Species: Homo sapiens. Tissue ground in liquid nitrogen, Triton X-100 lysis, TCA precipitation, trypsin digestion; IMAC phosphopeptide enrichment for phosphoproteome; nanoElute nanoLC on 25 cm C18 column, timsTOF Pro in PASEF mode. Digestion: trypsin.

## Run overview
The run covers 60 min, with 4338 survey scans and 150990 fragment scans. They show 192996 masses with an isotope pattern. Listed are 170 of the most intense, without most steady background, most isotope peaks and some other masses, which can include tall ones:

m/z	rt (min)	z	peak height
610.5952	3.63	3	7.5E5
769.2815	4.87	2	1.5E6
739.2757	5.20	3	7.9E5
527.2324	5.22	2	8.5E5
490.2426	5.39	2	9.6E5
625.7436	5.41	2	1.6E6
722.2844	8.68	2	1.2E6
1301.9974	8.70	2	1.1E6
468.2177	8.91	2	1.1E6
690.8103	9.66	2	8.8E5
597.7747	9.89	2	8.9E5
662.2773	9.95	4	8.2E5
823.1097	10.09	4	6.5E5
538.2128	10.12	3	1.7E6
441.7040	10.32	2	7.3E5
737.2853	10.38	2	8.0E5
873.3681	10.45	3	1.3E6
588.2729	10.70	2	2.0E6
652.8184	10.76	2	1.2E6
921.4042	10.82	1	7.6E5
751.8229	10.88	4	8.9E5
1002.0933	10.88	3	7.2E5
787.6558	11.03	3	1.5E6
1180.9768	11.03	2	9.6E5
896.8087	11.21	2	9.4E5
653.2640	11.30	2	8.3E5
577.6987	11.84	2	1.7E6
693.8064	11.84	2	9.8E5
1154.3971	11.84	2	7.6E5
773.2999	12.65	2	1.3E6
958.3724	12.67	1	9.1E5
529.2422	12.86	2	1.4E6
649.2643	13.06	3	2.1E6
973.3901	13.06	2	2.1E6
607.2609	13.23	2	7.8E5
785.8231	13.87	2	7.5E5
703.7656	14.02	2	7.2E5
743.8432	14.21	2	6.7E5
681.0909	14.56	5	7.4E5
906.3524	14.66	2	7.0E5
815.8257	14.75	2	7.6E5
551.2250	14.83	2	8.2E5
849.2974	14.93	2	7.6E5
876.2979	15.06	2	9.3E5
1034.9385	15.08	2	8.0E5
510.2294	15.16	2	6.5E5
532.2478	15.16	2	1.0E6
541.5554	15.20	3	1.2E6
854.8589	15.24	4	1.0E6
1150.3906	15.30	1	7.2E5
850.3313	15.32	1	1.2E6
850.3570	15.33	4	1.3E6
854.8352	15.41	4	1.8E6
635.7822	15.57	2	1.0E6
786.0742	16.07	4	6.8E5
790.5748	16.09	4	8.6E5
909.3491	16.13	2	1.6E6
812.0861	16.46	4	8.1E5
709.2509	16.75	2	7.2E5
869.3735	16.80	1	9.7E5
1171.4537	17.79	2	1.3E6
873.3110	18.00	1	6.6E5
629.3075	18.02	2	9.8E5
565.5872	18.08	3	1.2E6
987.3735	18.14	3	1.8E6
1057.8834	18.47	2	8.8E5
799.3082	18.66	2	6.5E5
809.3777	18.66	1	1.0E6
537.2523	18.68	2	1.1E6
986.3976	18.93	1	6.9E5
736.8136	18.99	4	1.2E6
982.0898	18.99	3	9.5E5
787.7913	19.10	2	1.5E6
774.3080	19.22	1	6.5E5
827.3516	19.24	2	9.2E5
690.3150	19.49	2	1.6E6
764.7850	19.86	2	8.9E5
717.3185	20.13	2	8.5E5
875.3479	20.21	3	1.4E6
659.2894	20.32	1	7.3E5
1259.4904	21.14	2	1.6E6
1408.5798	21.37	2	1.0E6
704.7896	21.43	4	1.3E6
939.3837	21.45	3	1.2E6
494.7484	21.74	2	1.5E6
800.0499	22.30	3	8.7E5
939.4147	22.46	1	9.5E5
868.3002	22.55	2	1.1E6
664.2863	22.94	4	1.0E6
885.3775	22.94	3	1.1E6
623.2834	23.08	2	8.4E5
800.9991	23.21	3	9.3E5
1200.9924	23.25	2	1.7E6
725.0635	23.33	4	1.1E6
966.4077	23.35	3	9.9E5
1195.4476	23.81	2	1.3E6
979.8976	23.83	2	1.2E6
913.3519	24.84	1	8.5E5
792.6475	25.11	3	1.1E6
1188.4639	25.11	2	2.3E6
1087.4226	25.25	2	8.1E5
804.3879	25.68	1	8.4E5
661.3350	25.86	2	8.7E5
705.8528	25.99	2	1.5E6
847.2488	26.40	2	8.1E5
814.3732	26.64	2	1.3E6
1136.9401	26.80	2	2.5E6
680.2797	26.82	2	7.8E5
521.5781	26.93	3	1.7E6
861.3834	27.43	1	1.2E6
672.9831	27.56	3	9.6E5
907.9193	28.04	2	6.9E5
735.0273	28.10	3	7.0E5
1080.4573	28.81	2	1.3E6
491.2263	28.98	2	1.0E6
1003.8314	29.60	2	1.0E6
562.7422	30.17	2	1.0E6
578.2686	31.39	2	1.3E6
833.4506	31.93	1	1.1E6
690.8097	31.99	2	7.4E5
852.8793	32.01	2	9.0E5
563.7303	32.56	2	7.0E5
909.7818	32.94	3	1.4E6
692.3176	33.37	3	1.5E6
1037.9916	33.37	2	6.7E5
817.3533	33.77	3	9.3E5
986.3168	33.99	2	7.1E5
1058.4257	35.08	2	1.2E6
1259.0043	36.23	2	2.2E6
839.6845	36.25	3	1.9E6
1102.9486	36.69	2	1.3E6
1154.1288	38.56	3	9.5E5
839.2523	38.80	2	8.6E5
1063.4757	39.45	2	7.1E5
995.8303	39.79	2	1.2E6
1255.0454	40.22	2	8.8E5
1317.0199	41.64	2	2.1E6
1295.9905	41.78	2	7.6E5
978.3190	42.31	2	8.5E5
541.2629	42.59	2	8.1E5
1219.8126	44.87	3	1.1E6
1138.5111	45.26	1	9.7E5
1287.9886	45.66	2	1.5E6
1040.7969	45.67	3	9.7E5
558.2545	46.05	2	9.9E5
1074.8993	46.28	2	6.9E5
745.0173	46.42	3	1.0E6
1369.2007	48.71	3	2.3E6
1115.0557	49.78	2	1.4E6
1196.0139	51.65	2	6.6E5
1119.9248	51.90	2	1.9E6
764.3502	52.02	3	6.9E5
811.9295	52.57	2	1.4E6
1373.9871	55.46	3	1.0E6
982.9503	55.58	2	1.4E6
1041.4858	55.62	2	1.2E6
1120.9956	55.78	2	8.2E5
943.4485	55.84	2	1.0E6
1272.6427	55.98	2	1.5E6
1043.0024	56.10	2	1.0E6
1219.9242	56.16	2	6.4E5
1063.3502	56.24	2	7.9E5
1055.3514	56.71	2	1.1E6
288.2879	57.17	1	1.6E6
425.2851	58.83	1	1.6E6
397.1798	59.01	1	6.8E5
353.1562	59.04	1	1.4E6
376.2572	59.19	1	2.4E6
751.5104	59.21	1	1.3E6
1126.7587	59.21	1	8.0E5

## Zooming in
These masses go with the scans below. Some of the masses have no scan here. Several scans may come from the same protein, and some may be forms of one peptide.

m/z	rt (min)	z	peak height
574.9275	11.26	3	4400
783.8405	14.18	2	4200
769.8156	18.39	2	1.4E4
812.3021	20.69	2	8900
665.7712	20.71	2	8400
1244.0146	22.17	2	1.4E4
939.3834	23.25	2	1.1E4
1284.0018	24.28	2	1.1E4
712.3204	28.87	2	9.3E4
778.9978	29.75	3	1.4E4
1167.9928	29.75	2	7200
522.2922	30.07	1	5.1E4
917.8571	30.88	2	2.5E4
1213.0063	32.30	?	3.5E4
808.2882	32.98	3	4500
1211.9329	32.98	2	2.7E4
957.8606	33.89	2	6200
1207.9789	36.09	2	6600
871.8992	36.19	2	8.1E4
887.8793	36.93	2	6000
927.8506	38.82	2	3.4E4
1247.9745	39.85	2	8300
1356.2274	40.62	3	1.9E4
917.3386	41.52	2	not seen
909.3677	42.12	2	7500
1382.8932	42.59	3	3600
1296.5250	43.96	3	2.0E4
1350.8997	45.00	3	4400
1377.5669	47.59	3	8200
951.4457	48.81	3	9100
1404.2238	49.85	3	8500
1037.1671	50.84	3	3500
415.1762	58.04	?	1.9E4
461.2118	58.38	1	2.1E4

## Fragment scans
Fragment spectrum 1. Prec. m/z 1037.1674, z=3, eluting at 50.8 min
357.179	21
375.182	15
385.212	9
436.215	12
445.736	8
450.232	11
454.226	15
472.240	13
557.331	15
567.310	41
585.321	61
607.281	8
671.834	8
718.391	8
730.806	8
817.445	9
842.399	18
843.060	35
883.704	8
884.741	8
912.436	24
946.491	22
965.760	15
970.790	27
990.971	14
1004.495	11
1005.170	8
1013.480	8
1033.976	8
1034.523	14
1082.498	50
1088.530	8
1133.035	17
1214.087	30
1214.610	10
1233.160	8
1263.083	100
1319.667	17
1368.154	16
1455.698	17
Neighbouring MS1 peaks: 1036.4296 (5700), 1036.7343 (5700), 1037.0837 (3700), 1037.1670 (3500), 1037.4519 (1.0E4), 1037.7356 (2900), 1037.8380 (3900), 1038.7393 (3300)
Peaks accounted for: 1088.530: y11, 1033.976: y20^2+, 1082.498: y21^2+, 1133.035: y22^2+, 1263.083: y24^2+, 1368.154: y26^2+, 375.182: b4, 472.240: b5, 585.321: b6, 946.491: b9, 1214.087: y24-H3PO4^2+, 357.179: b4-H2O, 454.226: b5-H2O, 567.310: b6-H2O, 557.331: a6, 1004.495: precursor-H3PO4^3+
Peptide: TVSSPIPYTPSPSSSRPIS(ph)PGLSYASHTVG [30%]; or TVSSPIPYTPS(ph)PSSSRPISPGLSYASHTVG [15%]; or TVSSPIPYTPSPSSS(ph)RPISPGLSYASHTVG [5%]; or none of these [50%]
From: Coiled-coil domain-containing protein 6 (CCDC6, Q16204), if the peptide is right

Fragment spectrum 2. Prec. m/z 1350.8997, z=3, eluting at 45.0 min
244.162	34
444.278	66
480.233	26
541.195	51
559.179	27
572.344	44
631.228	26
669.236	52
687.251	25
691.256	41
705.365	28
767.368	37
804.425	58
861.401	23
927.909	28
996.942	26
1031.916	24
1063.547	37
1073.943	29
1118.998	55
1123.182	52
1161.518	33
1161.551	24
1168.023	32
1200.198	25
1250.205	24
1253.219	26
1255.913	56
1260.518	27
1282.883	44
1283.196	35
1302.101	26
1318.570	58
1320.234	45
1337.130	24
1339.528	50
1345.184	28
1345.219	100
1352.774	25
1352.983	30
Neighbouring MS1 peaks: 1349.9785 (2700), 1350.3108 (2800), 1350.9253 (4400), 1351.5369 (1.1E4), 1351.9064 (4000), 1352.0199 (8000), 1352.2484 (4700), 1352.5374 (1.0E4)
Peaks accounted for: 244.162: y2, 444.278: y4, 572.344: y5, 804.425: y7, 996.942: y18^2+, 1168.023: y21^2+, 559.179: b4, 691.256: b6-H3PO4, 1073.943: b19-H3PO4^2+, 1339.528: b24-H3PO4^2+, 1345.219: precursor-NH3^3+
Peptide: YVES(ph)DDEKPLDDETVNEDASNENSENDITMQSLPK [85%]; or none of these [15%]
From: Transcriptional regulator ATRX (ATRX, P46100)

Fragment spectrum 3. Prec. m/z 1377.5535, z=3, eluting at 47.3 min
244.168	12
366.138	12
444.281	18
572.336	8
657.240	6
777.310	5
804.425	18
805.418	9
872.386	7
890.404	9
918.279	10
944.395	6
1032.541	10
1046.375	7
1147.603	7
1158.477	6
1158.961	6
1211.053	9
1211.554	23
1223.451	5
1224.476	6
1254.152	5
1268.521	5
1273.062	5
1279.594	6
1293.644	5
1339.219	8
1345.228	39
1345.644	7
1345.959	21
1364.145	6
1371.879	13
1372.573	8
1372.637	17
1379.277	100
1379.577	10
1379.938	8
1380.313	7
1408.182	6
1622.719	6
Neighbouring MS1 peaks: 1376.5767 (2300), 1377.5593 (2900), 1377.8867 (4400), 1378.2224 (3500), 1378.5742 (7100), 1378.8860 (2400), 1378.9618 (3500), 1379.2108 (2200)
Peaks accounted for: 244.168: y2, 444.281: y4, 572.336: y5, 804.425: y7, 1032.541: y9, 1158.477: y20^2+, 918.279: b7, 1046.375: b8, 1622.719: y29-H3PO4^2+, 1371.879: precursor-NH3^3+
Peptide: YVES(ph)DDEKPLDDETVNEDASNENS(ph)ENDITMQSLPK [35%]; or YVES(ph)DDEKPLDDETVNEDAS(ph)NENSENDITMQSLPK [20%]; or Y(ph)VESDDEKPLDDETVNEDASNENS(ph)ENDITMQSLPK [15%]; or Y(ph)VESDDEKPLDDETVNEDAS(ph)NENSENDITMQSLPK [10%]; or none of these [20%]
From: Transcriptional regulator ATRX (ATRX, P46100), if the peptide is right

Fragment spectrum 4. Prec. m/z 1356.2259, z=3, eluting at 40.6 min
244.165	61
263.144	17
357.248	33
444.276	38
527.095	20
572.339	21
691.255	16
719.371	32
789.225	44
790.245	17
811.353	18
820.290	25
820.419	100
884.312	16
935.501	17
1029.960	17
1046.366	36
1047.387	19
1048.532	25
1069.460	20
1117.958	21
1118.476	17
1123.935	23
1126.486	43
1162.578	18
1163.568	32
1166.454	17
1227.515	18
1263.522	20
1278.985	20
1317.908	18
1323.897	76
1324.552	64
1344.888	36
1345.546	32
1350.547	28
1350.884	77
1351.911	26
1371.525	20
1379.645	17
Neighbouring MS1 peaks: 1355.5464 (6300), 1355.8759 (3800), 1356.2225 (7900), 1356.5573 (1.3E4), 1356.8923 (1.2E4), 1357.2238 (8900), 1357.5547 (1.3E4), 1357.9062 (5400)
Relative to scan 2, this peptide measures about 15.98 Da heavier. Shared peaks include that scan's y2, y4 and y5. Moved by the same mass: that scan's y7 to 820.419.
Peaks accounted for: 244.165: y2, 357.248: y3, 444.276: y4, 572.339: y5, 719.371: y6, 820.419: y7, 1048.532: y9, 1162.578: y10, 1069.460: y19^2+, 1126.486: y20^2+, 263.144: b2, 789.225: b6, 1046.366: b8, 1371.525: b11, 1166.454: b20^2+, 1117.958: y20-NH3^2+, 691.255: b6-H3PO4, 820.290: b7-H3PO4, 1278.985: b22-H2O^2+, 1350.547: precursor-NH3^3+, 1350.884: precursor-NH3^3+ isotope
Peptide: YVES(ph)DDEKPLDDETVNEDASNENSENDITM(ox)QSLPK [85%]; or none of these [15%]
From: Transcriptional regulator ATRX (ATRX, P46100)

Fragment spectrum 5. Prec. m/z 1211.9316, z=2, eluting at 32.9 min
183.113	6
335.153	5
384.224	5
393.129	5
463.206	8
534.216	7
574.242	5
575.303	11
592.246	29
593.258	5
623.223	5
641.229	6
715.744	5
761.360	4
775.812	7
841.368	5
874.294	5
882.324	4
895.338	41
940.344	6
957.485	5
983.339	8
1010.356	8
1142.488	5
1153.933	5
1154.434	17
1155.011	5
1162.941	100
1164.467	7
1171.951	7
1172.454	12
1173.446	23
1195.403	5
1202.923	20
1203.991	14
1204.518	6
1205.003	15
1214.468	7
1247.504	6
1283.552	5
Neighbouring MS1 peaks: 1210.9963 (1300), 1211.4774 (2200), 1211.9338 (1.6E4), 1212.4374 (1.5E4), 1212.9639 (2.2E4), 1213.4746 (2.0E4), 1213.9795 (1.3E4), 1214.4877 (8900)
Peaks accounted for: 335.153: y2, 463.206: y3, 592.246: y4, 895.338: y7, 1010.356: y8, 882.324: y14^2+, 983.339: y16^2+, 574.242: y4-H2O, 715.744: y11-H2O^2+, 775.812: y13-H3PO4^2+, 1162.941: precursor-H3PO4^2+, 1202.923: precursor-H2O^2+
Peptide: YYMSDDISRDS(ph)DGMDEQC(cam)R [45%]; or YYMSDDIS(ph)RDSDGMDEQC(cam)R [40%]
From: Transcriptional regulator ATRX (ATRX, P46100)

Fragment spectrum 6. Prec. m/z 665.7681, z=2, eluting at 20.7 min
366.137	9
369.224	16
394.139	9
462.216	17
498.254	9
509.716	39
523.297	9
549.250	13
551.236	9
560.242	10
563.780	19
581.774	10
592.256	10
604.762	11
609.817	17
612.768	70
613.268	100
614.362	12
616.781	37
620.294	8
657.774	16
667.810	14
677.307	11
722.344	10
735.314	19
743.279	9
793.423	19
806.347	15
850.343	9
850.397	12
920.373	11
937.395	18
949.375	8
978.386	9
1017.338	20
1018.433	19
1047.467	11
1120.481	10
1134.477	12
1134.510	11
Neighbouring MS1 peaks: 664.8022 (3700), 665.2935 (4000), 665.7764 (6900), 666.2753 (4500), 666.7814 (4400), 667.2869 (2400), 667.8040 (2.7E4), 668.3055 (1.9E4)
Peaks accounted for: 462.216: y4, 549.250: y5, 735.314: y7, 850.343: y8, 1017.338: y9, 1018.433: y10-H3PO4, 509.716: y10-H3PO4^2+, 560.242: y11-H3PO4^2+, 498.254: b5-H3PO4, 616.781: precursor-H3PO4^2+
Peptide: LTVS(ph)DGESGEEK [99%]
From: Transcriptional regulator ATRX (ATRX, P46100)

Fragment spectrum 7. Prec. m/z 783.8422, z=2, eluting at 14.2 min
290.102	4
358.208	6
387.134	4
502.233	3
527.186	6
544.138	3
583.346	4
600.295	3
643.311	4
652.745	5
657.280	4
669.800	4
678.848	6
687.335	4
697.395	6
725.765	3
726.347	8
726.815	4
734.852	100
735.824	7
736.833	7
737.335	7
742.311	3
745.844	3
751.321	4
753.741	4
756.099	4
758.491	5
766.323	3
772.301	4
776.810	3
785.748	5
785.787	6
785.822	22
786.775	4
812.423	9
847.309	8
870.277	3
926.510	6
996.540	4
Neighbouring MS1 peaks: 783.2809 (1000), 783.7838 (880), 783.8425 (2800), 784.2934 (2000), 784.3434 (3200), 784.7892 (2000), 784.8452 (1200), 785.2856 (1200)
Peaks accounted for: 358.208: y3, 583.346: y5, 697.395: y6, 812.423: y7, 996.540: y9, 643.311: y12^2+, 726.815: y13^2+, 870.277: b8, 657.280: b7-H3PO4, 772.301: b8-H3PO4, 734.852: precursor-H3PO4^2+
Peptide: NS(ph)SDSAIDNPKPNK [55%]; or NSSDS(ph)AIDNPKPNK [20%]; or NSS(ph)DSAIDNPKPNK [20%]
From: Transcriptional regulator ATRX (ATRX, P46100)

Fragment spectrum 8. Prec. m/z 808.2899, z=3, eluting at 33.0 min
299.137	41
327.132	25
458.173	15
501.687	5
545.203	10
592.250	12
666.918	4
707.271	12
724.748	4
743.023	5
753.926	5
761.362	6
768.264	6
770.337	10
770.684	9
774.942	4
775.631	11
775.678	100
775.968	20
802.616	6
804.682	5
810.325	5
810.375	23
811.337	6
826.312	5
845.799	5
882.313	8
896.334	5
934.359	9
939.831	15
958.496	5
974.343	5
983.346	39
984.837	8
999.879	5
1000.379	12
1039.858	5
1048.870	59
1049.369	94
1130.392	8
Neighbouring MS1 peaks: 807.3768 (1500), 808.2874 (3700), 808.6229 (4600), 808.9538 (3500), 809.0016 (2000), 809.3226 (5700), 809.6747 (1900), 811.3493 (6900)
Peaks accounted for: 592.250: y4, 707.271: y5, 724.748: y11^2+, 768.264: y12^2+, 882.313: y14^2+, 939.831: y15^2+, 983.346: y16^2+, 1048.870: y17^2+, 1130.392: y18^2+, 327.132: b2, 458.173: b3, 545.203: b4, 934.359: y16-H3PO4^2+, 974.343: y16-H2O^2+, 999.879: y17-H3PO4^2+, 1039.858: y17-H2O^2+, 299.137: a2, 775.631: precursor-H3PO4^3+, 802.616: precursor-NH3^3+, 775.968: precursor-H3PO4^3+ isotope, 1049.369: y17^2+ isotope
Peptide: YYMSDDISRDS(ph)DGMDEQC(cam)R [85%]; or YYMSDDIS(ph)RDSDGMDEQC(cam)R [15%]
From: Transcriptional regulator ATRX (ATRX, P46100)

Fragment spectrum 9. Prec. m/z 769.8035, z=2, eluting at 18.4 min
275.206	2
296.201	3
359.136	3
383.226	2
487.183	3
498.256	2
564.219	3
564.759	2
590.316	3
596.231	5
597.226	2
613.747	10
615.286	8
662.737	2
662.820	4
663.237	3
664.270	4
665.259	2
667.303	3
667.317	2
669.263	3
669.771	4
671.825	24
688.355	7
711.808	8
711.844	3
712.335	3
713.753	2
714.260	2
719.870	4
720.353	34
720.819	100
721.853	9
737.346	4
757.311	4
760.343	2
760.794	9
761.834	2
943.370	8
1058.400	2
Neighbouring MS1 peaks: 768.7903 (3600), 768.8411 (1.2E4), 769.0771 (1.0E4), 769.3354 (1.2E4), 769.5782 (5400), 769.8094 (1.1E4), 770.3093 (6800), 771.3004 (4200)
Compared with scan 6, this peptide measures about 208.07 Da heavier. Moved by the same mass: scan 6's y5 to 757.311 (y6 here), y7 to 943.370 (y8 here), y8 to 1058.400 (y9 here).
Peaks accounted for: 275.206: y2, 590.316: y5, 757.311: y6, 943.370: y8, 1058.400: y9, 662.737: y11^2+, 596.231: b5, 564.219: y10-H3PO4^2+, 613.747: y11-H3PO4^2+, 664.270: y12-H3PO4^2+, 383.226: b4-H3PO4, 498.256: b5-H3PO4, 720.819: precursor-H3PO4^2+, 760.794: precursor-H2O^2+, 663.237: y11^2+ isotope
Peptide: LTVS(ph)DGES(ph)GEEKK [99%]
From: Transcriptional regulator ATRX (ATRX, P46100)

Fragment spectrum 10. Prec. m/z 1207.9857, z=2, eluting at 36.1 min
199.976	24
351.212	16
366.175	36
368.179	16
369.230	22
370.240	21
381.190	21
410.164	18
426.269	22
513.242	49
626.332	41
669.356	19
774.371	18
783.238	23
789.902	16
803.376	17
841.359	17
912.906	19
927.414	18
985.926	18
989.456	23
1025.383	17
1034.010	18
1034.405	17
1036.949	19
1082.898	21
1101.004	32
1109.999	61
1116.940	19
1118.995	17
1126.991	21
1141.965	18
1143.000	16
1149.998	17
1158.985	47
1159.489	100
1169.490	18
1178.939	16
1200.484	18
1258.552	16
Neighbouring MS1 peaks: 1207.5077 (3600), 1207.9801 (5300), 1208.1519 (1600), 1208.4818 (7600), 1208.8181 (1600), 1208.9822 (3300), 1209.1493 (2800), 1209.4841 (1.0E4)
Peaks accounted for: 369.230: y3, 989.456: y9, 1025.383: y17^2+, 1082.898: y18^2+, 366.175: b3, 513.242: b4, 626.332: b5, 351.212: y3-H2O, 1158.985: precursor-H3PO4^2+, 1159.489: precursor-H3PO4^2+ isotope
Peptide: LHDFLAHS(ph)S(ph)EESEETSSPPR [30%]; or LHDFLAHS(ph)SEESEETSS(ph)PPR [15%]; or LHDFLAHSS(ph)EESEETSS(ph)PPR [15%]; or LHDFLAHSSEES(ph)EETSS(ph)PPR [10%]; or none of these [30%]
From: Transcriptional regulator ATRX (ATRX, P46100), if the peptide is right

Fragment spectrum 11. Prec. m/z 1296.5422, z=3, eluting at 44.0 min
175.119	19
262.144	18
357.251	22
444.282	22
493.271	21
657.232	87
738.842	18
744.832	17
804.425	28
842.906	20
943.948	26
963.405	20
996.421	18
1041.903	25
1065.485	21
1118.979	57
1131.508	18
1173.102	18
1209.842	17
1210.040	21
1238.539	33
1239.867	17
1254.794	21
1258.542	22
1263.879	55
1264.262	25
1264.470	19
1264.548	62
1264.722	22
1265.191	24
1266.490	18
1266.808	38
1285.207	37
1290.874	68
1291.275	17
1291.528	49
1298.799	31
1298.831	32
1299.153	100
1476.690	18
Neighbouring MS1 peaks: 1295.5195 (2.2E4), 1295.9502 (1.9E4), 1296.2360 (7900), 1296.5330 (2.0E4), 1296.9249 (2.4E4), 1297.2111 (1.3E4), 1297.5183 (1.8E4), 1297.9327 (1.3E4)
Peaks accounted for: 357.251: y3, 444.282: y4, 804.425: y7, 1476.690: y13, 738.842: y13^2+, 1210.040: y22-NH3^2+, 657.232: b6-H3PO4, 1263.879: precursor-H3PO4^3+, 1290.874: precursor-NH3^3+
Peptide: VES(ph)DDEKPLDDETVNEDASNENSENDITMQSLPK [50%]; or none of these [50%]
From: Transcriptional regulator ATRX (ATRX, P46100), if the peptide is right

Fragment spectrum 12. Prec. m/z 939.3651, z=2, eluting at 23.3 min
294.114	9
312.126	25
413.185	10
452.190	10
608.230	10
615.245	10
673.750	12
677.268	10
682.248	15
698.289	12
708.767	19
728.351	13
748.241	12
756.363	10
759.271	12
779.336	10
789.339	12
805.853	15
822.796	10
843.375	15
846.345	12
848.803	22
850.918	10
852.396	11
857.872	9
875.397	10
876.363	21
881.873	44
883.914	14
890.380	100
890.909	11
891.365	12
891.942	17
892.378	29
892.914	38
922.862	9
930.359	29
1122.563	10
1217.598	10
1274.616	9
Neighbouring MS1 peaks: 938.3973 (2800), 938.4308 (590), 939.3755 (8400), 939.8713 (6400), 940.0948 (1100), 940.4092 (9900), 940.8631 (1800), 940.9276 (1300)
Peaks accounted for: 312.126: b3, 413.185: b4, 822.796: b15^2+, 875.397: y9-H3PO4, 294.114: b3-H2O, 452.190: b5-H2O, 890.380: precursor-H3PO4^2+, 930.359: precursor-H2O^2+
Peptide: SSHTGFC(cam)QS(ph)SGDEALSK [30%]; or SSHTGFC(cam)QSS(ph)GDEALSK [20%]; or SSHTGFC(cam)QSSGDEALS(ph)K [10%]; or none of these [40%]
From: Transcriptional regulator ATRX (ATRX, P46100), if the peptide is right

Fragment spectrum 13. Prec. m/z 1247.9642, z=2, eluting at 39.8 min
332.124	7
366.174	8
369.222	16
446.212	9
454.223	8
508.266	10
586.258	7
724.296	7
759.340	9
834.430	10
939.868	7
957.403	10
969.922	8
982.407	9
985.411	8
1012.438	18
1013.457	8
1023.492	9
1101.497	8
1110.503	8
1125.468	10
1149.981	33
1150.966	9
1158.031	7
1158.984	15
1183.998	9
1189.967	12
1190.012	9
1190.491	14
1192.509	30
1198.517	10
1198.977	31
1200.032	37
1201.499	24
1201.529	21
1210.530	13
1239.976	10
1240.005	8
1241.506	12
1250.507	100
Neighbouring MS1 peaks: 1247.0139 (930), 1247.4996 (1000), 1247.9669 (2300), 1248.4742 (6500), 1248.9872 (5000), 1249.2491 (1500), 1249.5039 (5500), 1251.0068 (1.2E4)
Peaks accounted for: 369.222: y3, 724.296: y6, 366.174: b3, 834.430: b7, 1198.977: precursor-H3PO4^2+
Peptide: LHDFLAHS(ph)S(ph)EESEETSS(ph)PPR [15%]; or LHDFLAHSS(ph)EES(ph)EETSS(ph)PPR [15%]; or LHDFLAHS(ph)SEES(ph)EETSS(ph)PPR [15%]; or none of these [55%]
From: Transcriptional regulator ATRX (ATRX, P46100), if the peptide is right

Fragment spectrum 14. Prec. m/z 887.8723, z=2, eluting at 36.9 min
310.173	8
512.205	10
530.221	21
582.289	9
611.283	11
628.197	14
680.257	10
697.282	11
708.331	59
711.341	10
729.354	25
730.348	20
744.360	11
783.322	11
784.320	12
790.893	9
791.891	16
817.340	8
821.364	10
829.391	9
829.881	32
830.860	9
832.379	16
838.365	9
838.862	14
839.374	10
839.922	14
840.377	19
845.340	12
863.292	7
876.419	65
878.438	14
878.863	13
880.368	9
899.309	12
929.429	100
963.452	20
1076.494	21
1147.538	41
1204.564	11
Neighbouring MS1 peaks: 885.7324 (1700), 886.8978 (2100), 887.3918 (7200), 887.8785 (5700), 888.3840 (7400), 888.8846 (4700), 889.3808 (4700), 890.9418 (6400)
Peaks accounted for: 310.173: y2, 611.283: y4, 708.331: y5, 876.419: y7, 963.452: y8, 1147.538: y10, 628.197: b6, 899.309: b9, 530.221: b6-H3PO4, 878.863: precursor-H2O^2+
Peptide: ATSS(ph)SNPSSPAPDWYK [30%]; or ATSSS(ph)NPSSPAPDWYK [25%]; or ATS(ph)SSNPSSPAPDWYK [25%]; or AT(ph)SSSNPSSPAPDWYK [10%]
From: Transcriptional regulator ATRX (ATRX, P46100)

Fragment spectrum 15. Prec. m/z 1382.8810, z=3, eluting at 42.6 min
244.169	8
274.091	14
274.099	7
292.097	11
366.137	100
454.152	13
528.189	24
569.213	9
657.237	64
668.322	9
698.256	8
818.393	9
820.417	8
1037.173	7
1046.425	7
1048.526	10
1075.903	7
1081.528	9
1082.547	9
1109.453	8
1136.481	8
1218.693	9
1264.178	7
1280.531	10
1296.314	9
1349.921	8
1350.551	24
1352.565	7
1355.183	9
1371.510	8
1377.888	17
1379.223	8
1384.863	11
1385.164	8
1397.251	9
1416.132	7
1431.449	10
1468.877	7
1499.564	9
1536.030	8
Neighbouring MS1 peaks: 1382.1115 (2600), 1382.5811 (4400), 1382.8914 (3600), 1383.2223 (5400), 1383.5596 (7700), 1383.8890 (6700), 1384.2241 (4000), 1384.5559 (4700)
Peaks accounted for: 244.169: y2, 820.417: y7, 1048.526: y9, 1109.453: y19^2+, 1371.510: b11
Peptide: YVES(ph)DDEKPLDDETVNEDASNENS(ph)ENDITM(ox)QSLPK [25%]; or YVES(ph)DDEKPLDDETVNEDAS(ph)NENSENDITM(ox)QSLPK [15%]; or YVESDDEKPLDDETVNEDAS(ph)NENS(ph)ENDITM(ox)QSLPK [5%]; or YVES(ph)DDEKPLDDET(ph)VNEDASNENSENDITM(ox)QSLPK [5%]; or none of these [50%]
From: Transcriptional regulator ATRX (ATRX, P46100), if the peptide is right

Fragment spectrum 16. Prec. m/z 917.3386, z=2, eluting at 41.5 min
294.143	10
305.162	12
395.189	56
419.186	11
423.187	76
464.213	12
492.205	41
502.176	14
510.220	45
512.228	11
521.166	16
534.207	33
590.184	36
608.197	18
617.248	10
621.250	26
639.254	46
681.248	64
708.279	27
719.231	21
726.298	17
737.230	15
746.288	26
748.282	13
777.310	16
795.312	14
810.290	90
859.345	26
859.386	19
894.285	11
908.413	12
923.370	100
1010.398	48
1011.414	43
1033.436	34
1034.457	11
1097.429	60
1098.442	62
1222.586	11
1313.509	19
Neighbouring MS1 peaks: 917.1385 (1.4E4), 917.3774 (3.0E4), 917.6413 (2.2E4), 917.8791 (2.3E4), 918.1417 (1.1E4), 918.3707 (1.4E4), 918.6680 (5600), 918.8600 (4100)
Peaks accounted for: 419.186: y3, 534.207: y4, 681.248: y5, 810.290: y6, 923.370: y7, 1010.398: y8, 1097.429: y9, 1313.509: y11, 521.166: b4, 608.197: b5, 737.230: b6, 617.248: y5-CH4SO, 746.288: y6-CH4SO, 1033.436: y9-CH4SO, 294.143: b3-H3PO4, 423.187: b4-H3PO4, 510.220: b5-H3PO4, 590.184: b5-H2O, 639.254: b6-H3PO4, 719.231: b6-H2O, 726.298: b7-H3PO4, 894.285: b8-NH3, 1098.442: y9 isotope
Peptide: (pyro)-QLS(ph)ESESSLEM(ox)DDER [98%]
From: Coiled-coil domain-containing protein 6 (CCDC6, Q16204)

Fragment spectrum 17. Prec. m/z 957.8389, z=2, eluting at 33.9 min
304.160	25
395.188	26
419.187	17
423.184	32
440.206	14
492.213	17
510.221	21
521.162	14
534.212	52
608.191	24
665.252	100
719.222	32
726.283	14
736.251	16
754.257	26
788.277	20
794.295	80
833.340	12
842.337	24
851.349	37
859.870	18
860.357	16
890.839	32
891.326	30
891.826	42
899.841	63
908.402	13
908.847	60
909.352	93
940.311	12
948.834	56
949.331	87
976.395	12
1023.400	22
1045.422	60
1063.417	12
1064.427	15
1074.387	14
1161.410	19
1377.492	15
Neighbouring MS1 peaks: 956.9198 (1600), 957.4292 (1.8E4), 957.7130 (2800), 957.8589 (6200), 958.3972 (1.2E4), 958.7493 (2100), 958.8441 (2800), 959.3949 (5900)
Peaks accounted for: 304.160: y2, 419.187: y3, 534.212: y4, 665.252: y5, 794.295: y6, 1074.387: y8, 1161.410: y9, 1377.492: y11, 754.257: b6, 976.395: y8-H3PO4, 788.277: y13-H3PO4^2+, 521.162: b4-NH3, 608.191: b5-NH3, 736.251: b6-H2O, 1023.400: b9-H3PO4, 908.847: precursor-H3PO4^2+, 948.834: precursor-H2O^2+, 949.331: precursor-NH3^2+, 909.352: precursor-H3PO4^2+ isotope
Peptide: QLS(ph)ESESS(ph)LEMDDER [90%]; or QLSES(ph)ESS(ph)LEMDDER [5%]
From: Coiled-coil domain-containing protein 6 (CCDC6, Q16204)

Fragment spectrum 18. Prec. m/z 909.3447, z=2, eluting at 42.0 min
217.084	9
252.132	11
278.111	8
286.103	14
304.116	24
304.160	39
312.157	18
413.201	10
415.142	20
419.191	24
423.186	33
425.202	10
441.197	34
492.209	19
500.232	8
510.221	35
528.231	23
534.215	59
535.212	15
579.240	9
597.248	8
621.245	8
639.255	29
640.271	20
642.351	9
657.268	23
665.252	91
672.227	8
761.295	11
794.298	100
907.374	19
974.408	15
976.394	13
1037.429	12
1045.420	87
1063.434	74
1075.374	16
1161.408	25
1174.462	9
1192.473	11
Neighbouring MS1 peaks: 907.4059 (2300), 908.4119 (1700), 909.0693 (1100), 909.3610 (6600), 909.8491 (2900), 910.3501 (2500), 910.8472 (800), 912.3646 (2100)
Against scan 16, this peptide measures about 15.99 Da lighter. The peaks in common include that scan's y3 and y4. Shifted by that mass: that scan's y5 to 665.252, y6 to 794.298, y7 to 907.374.
Peaks accounted for: 304.160: y2, 419.191: y3, 534.215: y4, 665.252: y5, 794.298: y6, 907.374: y7, 1161.408: y9, 312.157: b3, 441.197: b4, 528.231: b5, 657.268: b6, 976.394: y8-H3PO4, 1063.434: y9-H3PO4, 1192.473: y10-H3PO4, 640.271: y11-H3PO4^2+, 423.186: b4-H2O, 510.221: b5-H2O, 639.255: b6-H2O, 413.201: a4, 500.232: a5, 217.084: int(SE), 286.103: int(SES-H2O), 304.116: int(SES)
Peptide: (pyro)-QLSESESS(ph)LEMDDER [90%]; or (pyro)-QLSESES(ph)SLEMDDER [5%]
From: Coiled-coil domain-containing protein 6 (CCDC6, Q16204)

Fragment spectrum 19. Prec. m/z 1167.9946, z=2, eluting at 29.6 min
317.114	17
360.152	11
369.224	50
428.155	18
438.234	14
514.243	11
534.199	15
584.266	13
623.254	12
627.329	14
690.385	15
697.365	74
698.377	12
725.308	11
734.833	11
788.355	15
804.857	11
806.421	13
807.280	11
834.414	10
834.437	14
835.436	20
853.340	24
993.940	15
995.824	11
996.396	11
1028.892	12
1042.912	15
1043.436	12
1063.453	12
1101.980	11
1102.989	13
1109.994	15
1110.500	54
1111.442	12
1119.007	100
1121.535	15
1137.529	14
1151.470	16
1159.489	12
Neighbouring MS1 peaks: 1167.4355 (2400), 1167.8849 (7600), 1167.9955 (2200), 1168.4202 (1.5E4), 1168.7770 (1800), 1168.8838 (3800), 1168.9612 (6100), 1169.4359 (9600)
Peaks accounted for: 369.224: y3, 623.254: y5, 853.340: y7, 1042.912: y18^2+, 1111.442: y19^2+, 697.365: b6, 834.437: b7, 1137.529: b10, 993.940: y18-H3PO4^2+, 1119.007: precursor-H3PO4^2+, 1159.489: precursor-NH3^2+
Peptide: LHDFLAHSSEESEETSS(ph)PPR [80%]; or none of these [20%]
From: Transcriptional regulator ATRX (ATRX, P46100), if the peptide is right

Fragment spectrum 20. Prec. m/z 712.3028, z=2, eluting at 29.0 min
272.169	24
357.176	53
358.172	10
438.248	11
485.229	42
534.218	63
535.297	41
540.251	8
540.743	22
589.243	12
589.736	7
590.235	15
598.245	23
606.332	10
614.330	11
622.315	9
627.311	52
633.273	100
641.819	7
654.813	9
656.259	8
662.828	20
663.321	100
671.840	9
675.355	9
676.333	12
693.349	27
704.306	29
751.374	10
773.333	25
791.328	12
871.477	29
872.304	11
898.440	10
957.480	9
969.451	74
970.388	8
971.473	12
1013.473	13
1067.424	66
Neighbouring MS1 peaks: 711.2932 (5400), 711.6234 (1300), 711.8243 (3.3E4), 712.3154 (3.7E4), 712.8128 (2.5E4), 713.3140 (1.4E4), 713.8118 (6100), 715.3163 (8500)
Peaks accounted for: 272.169: y2, 633.273: y5, 704.306: y6, 970.388: y8, 1067.424: y9, 534.218: y9^2+, 598.245: y10^2+, 357.176: b3, 791.328: b7, 438.248: y4-H3PO4, 535.297: y5-H3PO4, 606.332: y6-H3PO4, 773.333: y7-H3PO4, 969.451: y9-H3PO4, 485.229: y9-H3PO4^2+, 589.243: y10-H2O^2+, 589.736: y10-NH3^2+, 622.315: b6-H3PO4, 693.349: b7-H3PO4, 663.321: precursor-H3PO4^2+
Peptide: LDQPVS(ph)APPS(ph)PR [99%]
From: Coiled-coil domain-containing protein 6 (CCDC6, Q16204)

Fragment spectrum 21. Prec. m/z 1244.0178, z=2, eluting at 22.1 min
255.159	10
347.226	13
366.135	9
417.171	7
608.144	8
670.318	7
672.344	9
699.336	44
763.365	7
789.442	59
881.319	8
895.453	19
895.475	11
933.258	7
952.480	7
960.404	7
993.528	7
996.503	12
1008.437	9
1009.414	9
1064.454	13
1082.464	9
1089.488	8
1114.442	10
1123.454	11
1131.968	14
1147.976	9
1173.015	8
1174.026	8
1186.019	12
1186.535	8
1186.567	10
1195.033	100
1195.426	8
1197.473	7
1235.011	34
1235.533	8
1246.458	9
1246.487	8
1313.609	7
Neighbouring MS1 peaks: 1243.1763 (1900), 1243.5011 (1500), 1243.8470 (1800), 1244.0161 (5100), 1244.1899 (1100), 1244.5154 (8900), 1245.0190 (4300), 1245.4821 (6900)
Peaks accounted for: 347.226: y3, 1008.437: y8, 1123.454: y9, 699.336: b6, 895.453: b8, 996.503: b9, 1195.033: precursor-H3PO4^2+, 1235.011: precursor-H2O^2+
Peptide: RPTETNPVTS(ph)NSDEEC(cam)NETVK [55%]; or RPTETNPVTSNS(ph)DEEC(cam)NETVK [35%]
From: Transcriptional regulator ATRX (ATRX, P46100)

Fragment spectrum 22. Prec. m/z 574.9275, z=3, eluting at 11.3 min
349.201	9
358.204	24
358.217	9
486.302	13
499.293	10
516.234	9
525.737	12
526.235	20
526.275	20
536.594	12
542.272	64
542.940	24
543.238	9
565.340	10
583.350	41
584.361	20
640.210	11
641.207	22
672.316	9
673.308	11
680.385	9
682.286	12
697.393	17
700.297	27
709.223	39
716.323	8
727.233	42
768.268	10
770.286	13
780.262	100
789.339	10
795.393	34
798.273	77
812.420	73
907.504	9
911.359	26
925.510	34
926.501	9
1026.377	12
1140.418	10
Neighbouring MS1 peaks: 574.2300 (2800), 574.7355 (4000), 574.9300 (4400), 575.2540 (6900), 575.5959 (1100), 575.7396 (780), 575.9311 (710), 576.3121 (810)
Peaks accounted for: 358.204: y3, 486.302: y4, 583.350: y5, 697.393: y6, 349.201: y6^2+, 812.420: y7, 925.510: y8, 640.210: b5, 727.233: b6, 798.273: b7, 911.359: b8, 1026.377: b9, 1140.418: b10, 795.393: y7-NH3, 907.504: y8-H2O, 709.223: b6-H2O, 700.297: b7-H3PO4, 780.262: b7-H2O, 542.272: precursor-H3PO4^3+
Peptide: RNS(ph)SDSAIDNPKPNK [50%]; or RNSS(ph)DSAIDNPKPNK [45%]
From: Transcriptional regulator ATRX (ATRX, P46100)

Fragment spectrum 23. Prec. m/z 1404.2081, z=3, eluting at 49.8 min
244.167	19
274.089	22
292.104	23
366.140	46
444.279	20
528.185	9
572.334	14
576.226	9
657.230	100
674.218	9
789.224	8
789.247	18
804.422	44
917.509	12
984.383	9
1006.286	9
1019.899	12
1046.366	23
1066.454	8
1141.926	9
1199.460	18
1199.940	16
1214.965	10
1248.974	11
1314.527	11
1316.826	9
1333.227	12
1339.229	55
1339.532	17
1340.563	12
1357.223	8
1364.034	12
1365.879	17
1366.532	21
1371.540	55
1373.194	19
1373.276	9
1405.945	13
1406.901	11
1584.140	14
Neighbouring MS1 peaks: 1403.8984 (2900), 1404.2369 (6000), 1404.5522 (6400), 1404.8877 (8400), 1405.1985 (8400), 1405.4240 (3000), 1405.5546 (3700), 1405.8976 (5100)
Peaks accounted for: 244.167: y2, 444.279: y4, 572.334: y5, 804.422: y7, 917.509: y8, 1316.826: y33^3+, 674.218: b5, 789.224: b6, 1046.366: b8, 1371.540: b11, 576.226: b5-H3PO4
Peptide: YVES(ph)DDEKPLDDETVNEDAS(ph)NENS(ph)ENDITMQSLPK [45%]; or YVES(ph)DDEKPLDDET(ph)VNEDASNENS(ph)ENDITMQSLPK [20%]; or YVES(ph)DDEKPLDDET(ph)VNEDAS(ph)NENSENDITMQSLPK [10%]; or Y(ph)VESDDEKPLDDET(ph)VNEDASNENS(ph)ENDITMQSLPK [5%]; or none of these [20%]
From: Transcriptional regulator ATRX (ATRX, P46100), if the peptide is right

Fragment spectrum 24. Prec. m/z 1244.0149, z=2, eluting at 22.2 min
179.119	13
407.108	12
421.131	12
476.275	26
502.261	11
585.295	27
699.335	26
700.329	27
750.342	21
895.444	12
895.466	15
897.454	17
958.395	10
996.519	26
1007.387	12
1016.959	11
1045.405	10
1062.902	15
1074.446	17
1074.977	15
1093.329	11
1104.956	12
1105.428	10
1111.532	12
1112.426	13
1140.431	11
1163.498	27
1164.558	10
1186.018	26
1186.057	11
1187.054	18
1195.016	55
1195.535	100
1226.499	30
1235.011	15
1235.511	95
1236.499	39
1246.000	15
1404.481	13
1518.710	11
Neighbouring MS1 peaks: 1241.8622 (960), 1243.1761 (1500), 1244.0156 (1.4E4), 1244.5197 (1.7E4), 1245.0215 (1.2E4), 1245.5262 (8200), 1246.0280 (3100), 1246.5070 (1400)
Peaks accounted for: 476.275: y4, 750.342: y6, 585.295: b5, 699.335: b6, 895.466: b8, 996.519: b9, 1163.498: b10, 1105.428: y9-H2O, 1112.426: b19-H2O^2+, 1195.016: precursor-H3PO4^2+, 1235.011: precursor-H2O^2+, 1235.511: precursor-NH3^2+
Peptide: RPTETNPVTS(ph)NSDEEC(cam)NETVK [55%]; or RPTETNPVTSNS(ph)DEEC(cam)NETVK [30%]; or none of these [15%]
From: Transcriptional regulator ATRX (ATRX, P46100)

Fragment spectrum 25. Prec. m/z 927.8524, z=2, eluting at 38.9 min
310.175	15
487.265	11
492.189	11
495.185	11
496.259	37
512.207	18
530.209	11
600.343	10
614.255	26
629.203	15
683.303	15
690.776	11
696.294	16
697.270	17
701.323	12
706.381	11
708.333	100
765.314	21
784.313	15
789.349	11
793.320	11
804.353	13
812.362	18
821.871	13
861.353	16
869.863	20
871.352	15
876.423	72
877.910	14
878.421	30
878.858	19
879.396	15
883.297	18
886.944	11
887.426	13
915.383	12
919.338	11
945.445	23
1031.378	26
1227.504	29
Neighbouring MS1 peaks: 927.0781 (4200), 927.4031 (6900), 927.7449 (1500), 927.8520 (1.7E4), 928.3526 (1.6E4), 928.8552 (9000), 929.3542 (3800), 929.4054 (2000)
Peaks accounted for: 310.175: y2, 496.259: y3, 708.333: y5, 876.423: y7, 1227.504: y10, 614.255: y10^2+, 945.445: y8-H3PO4, 878.858: precursor-H3PO4^2+, 919.338: precursor-NH3^2+
Peptide: ATSSS(ph)NPSS(ph)PAPDWYK [25%]; or ATSS(ph)SNPSS(ph)PAPDWYK [25%]; or ATS(ph)SSNPSS(ph)PAPDWYK [20%]; or AT(ph)SSSNPSS(ph)PAPDWYK [10%]; or none of these [20%]
From: Transcriptional regulator ATRX (ATRX, P46100)

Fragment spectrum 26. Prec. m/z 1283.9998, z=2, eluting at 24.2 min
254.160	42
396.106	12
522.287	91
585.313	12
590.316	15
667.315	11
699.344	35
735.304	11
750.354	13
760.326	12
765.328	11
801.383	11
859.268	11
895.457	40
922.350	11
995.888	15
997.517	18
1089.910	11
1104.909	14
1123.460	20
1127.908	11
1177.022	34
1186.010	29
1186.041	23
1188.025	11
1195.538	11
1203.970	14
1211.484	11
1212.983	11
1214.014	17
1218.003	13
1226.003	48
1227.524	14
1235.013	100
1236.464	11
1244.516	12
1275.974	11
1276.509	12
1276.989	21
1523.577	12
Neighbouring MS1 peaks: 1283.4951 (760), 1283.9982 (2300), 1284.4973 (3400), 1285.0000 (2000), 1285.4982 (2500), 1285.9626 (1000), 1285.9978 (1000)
Peaks accounted for: 590.316: y5, 750.354: y6, 1123.460: y9, 254.160: b2, 699.344: b6, 895.457: b8, 1235.013: precursor-H3PO4^2+
Peptide: RPTETNPVTS(ph)NS(ph)DEEC(cam)NETVK [45%]; or RPTETNPVT(ph)SNS(ph)DEEC(cam)NETVK [25%]; or RPTETNPVT(ph)S(ph)NSDEEC(cam)NETVK [15%]
From: Transcriptional regulator ATRX (ATRX, P46100)

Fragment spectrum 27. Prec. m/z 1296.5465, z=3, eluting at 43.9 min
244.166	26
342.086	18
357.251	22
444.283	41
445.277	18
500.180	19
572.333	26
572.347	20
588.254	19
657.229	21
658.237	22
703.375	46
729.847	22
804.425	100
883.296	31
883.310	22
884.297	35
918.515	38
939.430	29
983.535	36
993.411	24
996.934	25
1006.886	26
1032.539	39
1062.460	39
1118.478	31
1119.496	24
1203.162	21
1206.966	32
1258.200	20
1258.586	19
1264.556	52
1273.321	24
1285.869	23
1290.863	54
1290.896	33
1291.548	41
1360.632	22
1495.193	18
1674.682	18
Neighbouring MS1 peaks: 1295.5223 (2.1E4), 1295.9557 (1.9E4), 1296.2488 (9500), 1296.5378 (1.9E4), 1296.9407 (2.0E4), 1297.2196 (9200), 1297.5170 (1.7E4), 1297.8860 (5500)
Relative to scan 2, this peptide measures about 163.06 Da lighter. Recurring here: that scan's y2, y4, y5, y7 and y18^2+.
Peaks accounted for: 244.166: y2, 357.251: y3, 444.283: y4, 572.347: y5, 703.375: y6, 804.425: y7, 1032.539: y9, 939.430: y17^2+, 996.934: y18^2+, 1118.478: y20^2+, 883.310: b7, 1258.586: y11-NH3, 729.847: y13-H2O^2+, 657.229: b6-H3PO4, 1290.863: precursor-NH3^3+
Peptide: VES(ph)DDEKPLDDETVNEDASNENSENDITMQSLPK [80%]; or VESDDEKPLDDETVNEDASNENS(ph)ENDITMQSLPK [5%]; or none of these [15%]
From: Transcriptional regulator ATRX (ATRX, P46100)

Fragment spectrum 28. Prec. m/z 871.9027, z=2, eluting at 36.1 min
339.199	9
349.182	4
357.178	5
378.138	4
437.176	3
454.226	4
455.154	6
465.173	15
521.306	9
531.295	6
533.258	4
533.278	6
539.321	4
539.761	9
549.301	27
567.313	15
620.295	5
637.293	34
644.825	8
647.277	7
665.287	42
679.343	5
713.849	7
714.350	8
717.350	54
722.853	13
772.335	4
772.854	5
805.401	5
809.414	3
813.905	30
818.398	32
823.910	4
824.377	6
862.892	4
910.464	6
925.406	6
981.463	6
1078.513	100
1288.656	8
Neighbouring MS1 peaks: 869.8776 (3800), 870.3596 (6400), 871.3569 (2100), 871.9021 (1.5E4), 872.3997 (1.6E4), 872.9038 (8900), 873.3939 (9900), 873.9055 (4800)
Peaks accounted for: 349.182: y3, 620.295: y6, 717.350: y7, 818.398: y8, 981.463: y9, 1078.513: y10, 539.761: y10^2+, 1288.656: y12, 644.825: y12^2+, 455.154: b4, 665.287: b6, 925.406: b8, 679.343: y13-H3PO4^2+, 722.853: y14-H3PO4^2+, 357.178: b4-H3PO4, 454.226: b5-H3PO4, 567.313: b6-H3PO4, 647.277: b6-H2O, 637.293: a6, 862.892: precursor-H2O^2+, 378.138: int(S(ph)PI), 465.173: int(SS(ph)PI)
Peptide: TVSS(ph)PIPYTPSPSSSR [95%]
From: Coiled-coil domain-containing protein 6 (CCDC6, Q16204)

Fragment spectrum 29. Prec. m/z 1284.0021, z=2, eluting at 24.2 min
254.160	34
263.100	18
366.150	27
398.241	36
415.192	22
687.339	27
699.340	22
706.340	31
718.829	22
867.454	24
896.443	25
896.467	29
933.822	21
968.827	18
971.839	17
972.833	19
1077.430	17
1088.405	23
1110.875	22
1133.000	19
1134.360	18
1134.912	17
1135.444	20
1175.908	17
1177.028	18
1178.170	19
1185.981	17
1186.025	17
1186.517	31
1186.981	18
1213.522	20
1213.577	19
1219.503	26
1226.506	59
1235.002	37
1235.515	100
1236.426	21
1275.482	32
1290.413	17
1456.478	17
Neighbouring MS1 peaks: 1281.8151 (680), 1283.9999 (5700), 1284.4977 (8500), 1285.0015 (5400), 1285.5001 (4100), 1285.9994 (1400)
Peaks accounted for: 1088.405: y8, 254.160: b2, 699.340: b6, 1235.002: precursor-H3PO4^2+, 1275.482: precursor-NH3^2+
Peptide: RPTETNPVTSNS(ph)DEEC(cam)NET(ph)VK [20%]; or RPTETNPVTS(ph)NSDEEC(cam)NET(ph)VK [15%]; or RPTETNPVT(ph)SNSDEEC(cam)NET(ph)VK [10%]; or RPTETNPVTS(ph)NS(ph)DEEC(cam)NETVK [5%]; or none of these [50%]
From: Transcriptional regulator ATRX (ATRX, P46100), if the peptide is right

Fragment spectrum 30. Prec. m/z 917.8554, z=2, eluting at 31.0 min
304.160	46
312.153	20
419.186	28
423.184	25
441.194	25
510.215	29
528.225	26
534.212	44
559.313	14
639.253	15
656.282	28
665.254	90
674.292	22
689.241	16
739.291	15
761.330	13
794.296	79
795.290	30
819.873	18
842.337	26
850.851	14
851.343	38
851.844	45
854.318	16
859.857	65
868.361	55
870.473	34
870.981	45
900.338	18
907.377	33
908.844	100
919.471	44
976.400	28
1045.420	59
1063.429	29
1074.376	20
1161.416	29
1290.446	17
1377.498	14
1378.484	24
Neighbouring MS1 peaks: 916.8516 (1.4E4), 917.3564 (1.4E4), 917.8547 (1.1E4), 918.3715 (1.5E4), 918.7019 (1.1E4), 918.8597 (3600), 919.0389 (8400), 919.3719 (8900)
Against scan 17, this peptide measures about 79.97 Da lighter. Shared peaks include scan 17's y2, y3, y4, y5, y6, y8, y9 and y11. Moved by the same mass: scan 17's b6 to 674.292.
Peaks accounted for: 304.160: y2, 419.186: y3, 534.212: y4, 665.254: y5, 794.296: y6, 907.377: y7, 1074.376: y8, 1161.416: y9, 1290.446: y10, 1377.498: y11, 689.241: y11^2+, 674.292: b6, 761.330: b7, 976.400: y8-H3PO4, 1063.429: y9-H3PO4, 312.153: b3-NH3, 441.194: b4-NH3, 528.225: b5-NH3, 656.282: b6-H2O, 908.844: precursor-H2O^2+
Peptide: QLSESESS(ph)LEMDDER [99%]
From: Coiled-coil domain-containing protein 6 (CCDC6, Q16204)

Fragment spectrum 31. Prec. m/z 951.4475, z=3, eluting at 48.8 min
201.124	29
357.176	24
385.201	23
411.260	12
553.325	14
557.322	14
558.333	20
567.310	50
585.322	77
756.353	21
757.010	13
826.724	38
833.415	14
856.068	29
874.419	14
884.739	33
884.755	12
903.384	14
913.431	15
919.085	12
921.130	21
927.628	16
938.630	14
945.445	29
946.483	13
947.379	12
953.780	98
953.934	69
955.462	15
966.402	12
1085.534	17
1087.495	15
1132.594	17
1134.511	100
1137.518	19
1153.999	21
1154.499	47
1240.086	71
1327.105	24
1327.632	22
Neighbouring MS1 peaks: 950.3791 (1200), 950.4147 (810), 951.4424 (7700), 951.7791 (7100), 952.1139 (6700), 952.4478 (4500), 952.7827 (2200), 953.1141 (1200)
Peaks accounted for: 953.934: y18^2+, 1134.511: y21^2+, 884.739: y25^3+, 201.124: b2, 585.322: b6, 946.483: b9, 955.462: y19-H3PO4^2+, 1085.534: y21-H3PO4^2+, 357.176: b4-H2O, 567.310: b6-H2O, 945.445: precursor-H2O^3+
Peptide: TVSSPIPYTPSPSSSRPIS(ph)PGLSYASH [25%]; or TVSSPIPYTPSPSSSRPISPGLSYAS(ph)H [10%]; or TVSSPIPYTPSPSSSRPISPGLS(ph)YASH [10%]; or none of these [55%]
From: Coiled-coil domain-containing protein 6 (CCDC6, Q16204), if the peptide is right

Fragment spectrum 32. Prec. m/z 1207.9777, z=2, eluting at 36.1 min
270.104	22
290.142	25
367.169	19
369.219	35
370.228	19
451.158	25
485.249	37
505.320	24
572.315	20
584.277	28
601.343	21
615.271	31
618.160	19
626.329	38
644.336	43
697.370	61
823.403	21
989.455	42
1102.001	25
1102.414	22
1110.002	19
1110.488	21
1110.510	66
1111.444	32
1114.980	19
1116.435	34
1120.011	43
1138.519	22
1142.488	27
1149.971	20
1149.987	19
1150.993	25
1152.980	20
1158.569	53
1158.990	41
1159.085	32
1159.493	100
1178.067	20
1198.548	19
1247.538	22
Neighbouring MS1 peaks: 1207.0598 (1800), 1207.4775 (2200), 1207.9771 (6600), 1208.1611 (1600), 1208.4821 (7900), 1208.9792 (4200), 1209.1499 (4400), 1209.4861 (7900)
Peaks accounted for: 369.219: y3, 644.336: y6, 989.455: y9, 1247.538: y11, 626.329: b5, 697.370: b6, 615.271: y11-H2O^2+, 1158.990: precursor-H3PO4^2+, 1159.493: precursor-H3PO4^2+ isotope
Peptide: LHDFLAHS(ph)S(ph)EESEETSSPPR [90%]
From: Transcriptional regulator ATRX (ATRX, P46100)

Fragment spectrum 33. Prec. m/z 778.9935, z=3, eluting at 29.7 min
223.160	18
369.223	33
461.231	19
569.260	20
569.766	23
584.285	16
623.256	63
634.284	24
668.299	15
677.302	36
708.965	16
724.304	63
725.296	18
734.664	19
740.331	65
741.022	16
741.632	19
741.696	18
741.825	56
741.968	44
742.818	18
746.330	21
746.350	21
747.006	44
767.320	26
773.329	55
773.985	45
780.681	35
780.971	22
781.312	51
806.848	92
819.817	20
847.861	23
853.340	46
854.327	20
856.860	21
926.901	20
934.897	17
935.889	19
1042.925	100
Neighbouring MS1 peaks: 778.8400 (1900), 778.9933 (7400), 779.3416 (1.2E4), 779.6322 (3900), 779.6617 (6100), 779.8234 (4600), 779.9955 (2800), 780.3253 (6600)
Peaks accounted for: 369.223: y3, 623.256: y5, 724.304: y6, 853.340: y7, 819.817: y14^2+, 1042.925: y18^2+, 461.231: b8^2+, 569.260: b10^2+, 677.302: b12^2+, 741.825: b13^2+, 856.860: b15^2+, 668.299: b12-H2O^2+, 847.861: b15-H2O^2+, 934.897: b17-H3PO4^2+, 223.160: a2, 746.350: precursor-H3PO4^3+, 773.329: precursor-NH3^3+, 569.766: b10^2+ isotope
Peptide: LHDFLAHSSEESEETSS(ph)PPR [80%]; or LHDFLAHSSEESEETS(ph)SPPR [10%]; or none of these [10%]
From: Transcriptional regulator ATRX (ATRX, P46100)

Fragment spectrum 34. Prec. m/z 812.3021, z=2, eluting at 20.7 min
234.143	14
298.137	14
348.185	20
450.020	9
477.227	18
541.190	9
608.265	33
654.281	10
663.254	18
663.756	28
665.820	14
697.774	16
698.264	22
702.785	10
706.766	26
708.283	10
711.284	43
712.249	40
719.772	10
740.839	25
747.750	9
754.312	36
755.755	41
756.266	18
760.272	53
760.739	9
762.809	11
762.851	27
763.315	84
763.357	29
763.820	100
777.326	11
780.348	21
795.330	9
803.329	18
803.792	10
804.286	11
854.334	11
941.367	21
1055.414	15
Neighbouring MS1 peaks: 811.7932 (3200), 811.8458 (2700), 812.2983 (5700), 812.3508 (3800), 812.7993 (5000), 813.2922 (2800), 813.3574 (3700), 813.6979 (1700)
Peaks accounted for: 234.143: y2, 348.185: y3, 477.227: y4, 608.265: y5, 854.334: y7, 941.367: y8, 1055.414: y9, 712.249: y13^2+, 755.755: y14^2+, 663.254: y13-H3PO4^2+, 706.766: y14-H3PO4^2+, 763.315: precursor-H3PO4^2+, 803.792: precursor-NH3^2+, 663.756: y13-H3PO4^2+ isotope, 763.820: precursor-H3PO4^2+ isotope
Peptide: ISGS(ph)GSNSDMMENSK [70%]; or ISGSGS(ph)NSDMMENSK [25%]
From: Transcriptional regulator ATRX (ATRX, P46100)

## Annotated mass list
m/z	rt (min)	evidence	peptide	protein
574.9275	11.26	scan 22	RNS(ph)SDSAIDNPKPNK (site uncertain)	ATRX
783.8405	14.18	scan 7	NS(ph)SDSAIDNPKPNK (site uncertain)	ATRX
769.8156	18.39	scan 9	LTVS(ph)DGES(ph)GEEKK	ATRX
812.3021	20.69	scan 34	ISGS(ph)GSNSDMMENSK (site uncertain)	ATRX
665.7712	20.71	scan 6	LTVS(ph)DGESGEEK	ATRX
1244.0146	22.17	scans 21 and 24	RPTETNPVTS(ph)NSDEEC(cam)NETVK (site uncertain)	ATRX
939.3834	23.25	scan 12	SSHTGFC(cam)QS(ph)SGDEALSK (only a guess)	ATRX, if the peptide is right
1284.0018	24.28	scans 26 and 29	RPTETNPVTS(ph)NS(ph)DEEC(cam)NETVK (site uncertain)	ATRX
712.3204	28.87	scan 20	LDQPVS(ph)APPS(ph)PR	CCDC6
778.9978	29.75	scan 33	LHDFLAHSSEESEETSS(ph)PPR (site uncertain)	ATRX
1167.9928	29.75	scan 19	LHDFLAHSSEESEETSS(ph)PPR (uncertain)	ATRX, if the peptide is right
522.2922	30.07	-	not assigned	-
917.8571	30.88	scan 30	QLSESESS(ph)LEMDDER	CCDC6
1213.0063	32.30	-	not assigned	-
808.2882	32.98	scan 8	YYMSDDISRDS(ph)DGMDEQC(cam)R (site uncertain)	ATRX
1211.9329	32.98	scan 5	YYMSDDISRDS(ph)DGMDEQC(cam)R (site uncertain)	ATRX
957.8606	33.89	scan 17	QLS(ph)ESESS(ph)LEMDDER (site uncertain)	CCDC6
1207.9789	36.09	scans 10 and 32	LHDFLAHS(ph)S(ph)EESEETSSPPR	ATRX
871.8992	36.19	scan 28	TVSS(ph)PIPYTPSPSSSR	CCDC6
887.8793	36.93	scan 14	ATSS(ph)SNPSSPAPDWYK (site uncertain)	ATRX
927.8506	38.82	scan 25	ATSSS(ph)NPSS(ph)PAPDWYK (site uncertain)	ATRX
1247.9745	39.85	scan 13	LHDFLAHS(ph)S(ph)EESEETSS(ph)PPR (only a guess)	ATRX, if the peptide is right
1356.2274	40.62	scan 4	YVES(ph)DDEKPLDDETVNEDASNENSENDITM(ox)QSLPK	ATRX
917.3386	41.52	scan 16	(pyro)-QLS(ph)ESESSLEM(ox)DDER	CCDC6
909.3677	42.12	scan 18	(pyro)-QLSESESS(ph)LEMDDER (site uncertain)	CCDC6
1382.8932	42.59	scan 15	YVES(ph)DDEKPLDDETVNEDASNENS(ph)ENDITM(ox)QSLPK (only a guess)	ATRX, if the peptide is right
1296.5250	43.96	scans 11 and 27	VES(ph)DDEKPLDDETVNEDASNENSENDITMQSLPK (site uncertain)	ATRX
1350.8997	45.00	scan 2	YVES(ph)DDEKPLDDETVNEDASNENSENDITMQSLPK	ATRX
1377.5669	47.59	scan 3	YVES(ph)DDEKPLDDETVNEDASNENS(ph)ENDITMQSLPK (only a guess)	ATRX, if the peptide is right
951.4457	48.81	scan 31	TVSSPIPYTPSPSSSRPIS(ph)PGLSYASH (only a guess)	CCDC6, if the peptide is right
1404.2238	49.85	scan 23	YVES(ph)DDEKPLDDETVNEDAS(ph)NENS(ph)ENDITMQSLPK (only a guess)	ATRX, if the peptide is right
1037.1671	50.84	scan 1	TVSSPIPYTPSPSSSRPIS(ph)PGLSYASHTVG (only a guess)	CCDC6, if the peptide is right
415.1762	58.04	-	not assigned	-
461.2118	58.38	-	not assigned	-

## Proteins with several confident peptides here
- Scans 2, 4, 5, 6, 7, 8, 9, 14, 21, 22, 24, 25, 26, 27, 32, 33 and 34: 11 peptides of Transcriptional regulator ATRX (ATRX, P46100). These scans cover residues 18-37, 47-61, 89-123, 203-221, 666-686, 701-715, 1345-1357 and 1988-2003 of its 2492 residues. Scans 3, 10, 11, 12, 13, 15, 19, 23 and 29 may belong here too.
- Scans 16, 17, 18, 20, 28 and 30: 3 peptides of Coiled-coil domain-containing protein 6 (CCDC6, Q16204). These scans cover residues 235-246, 321-335 and 349-364 of its 474 residues. Scans 1 and 31 may belong here too.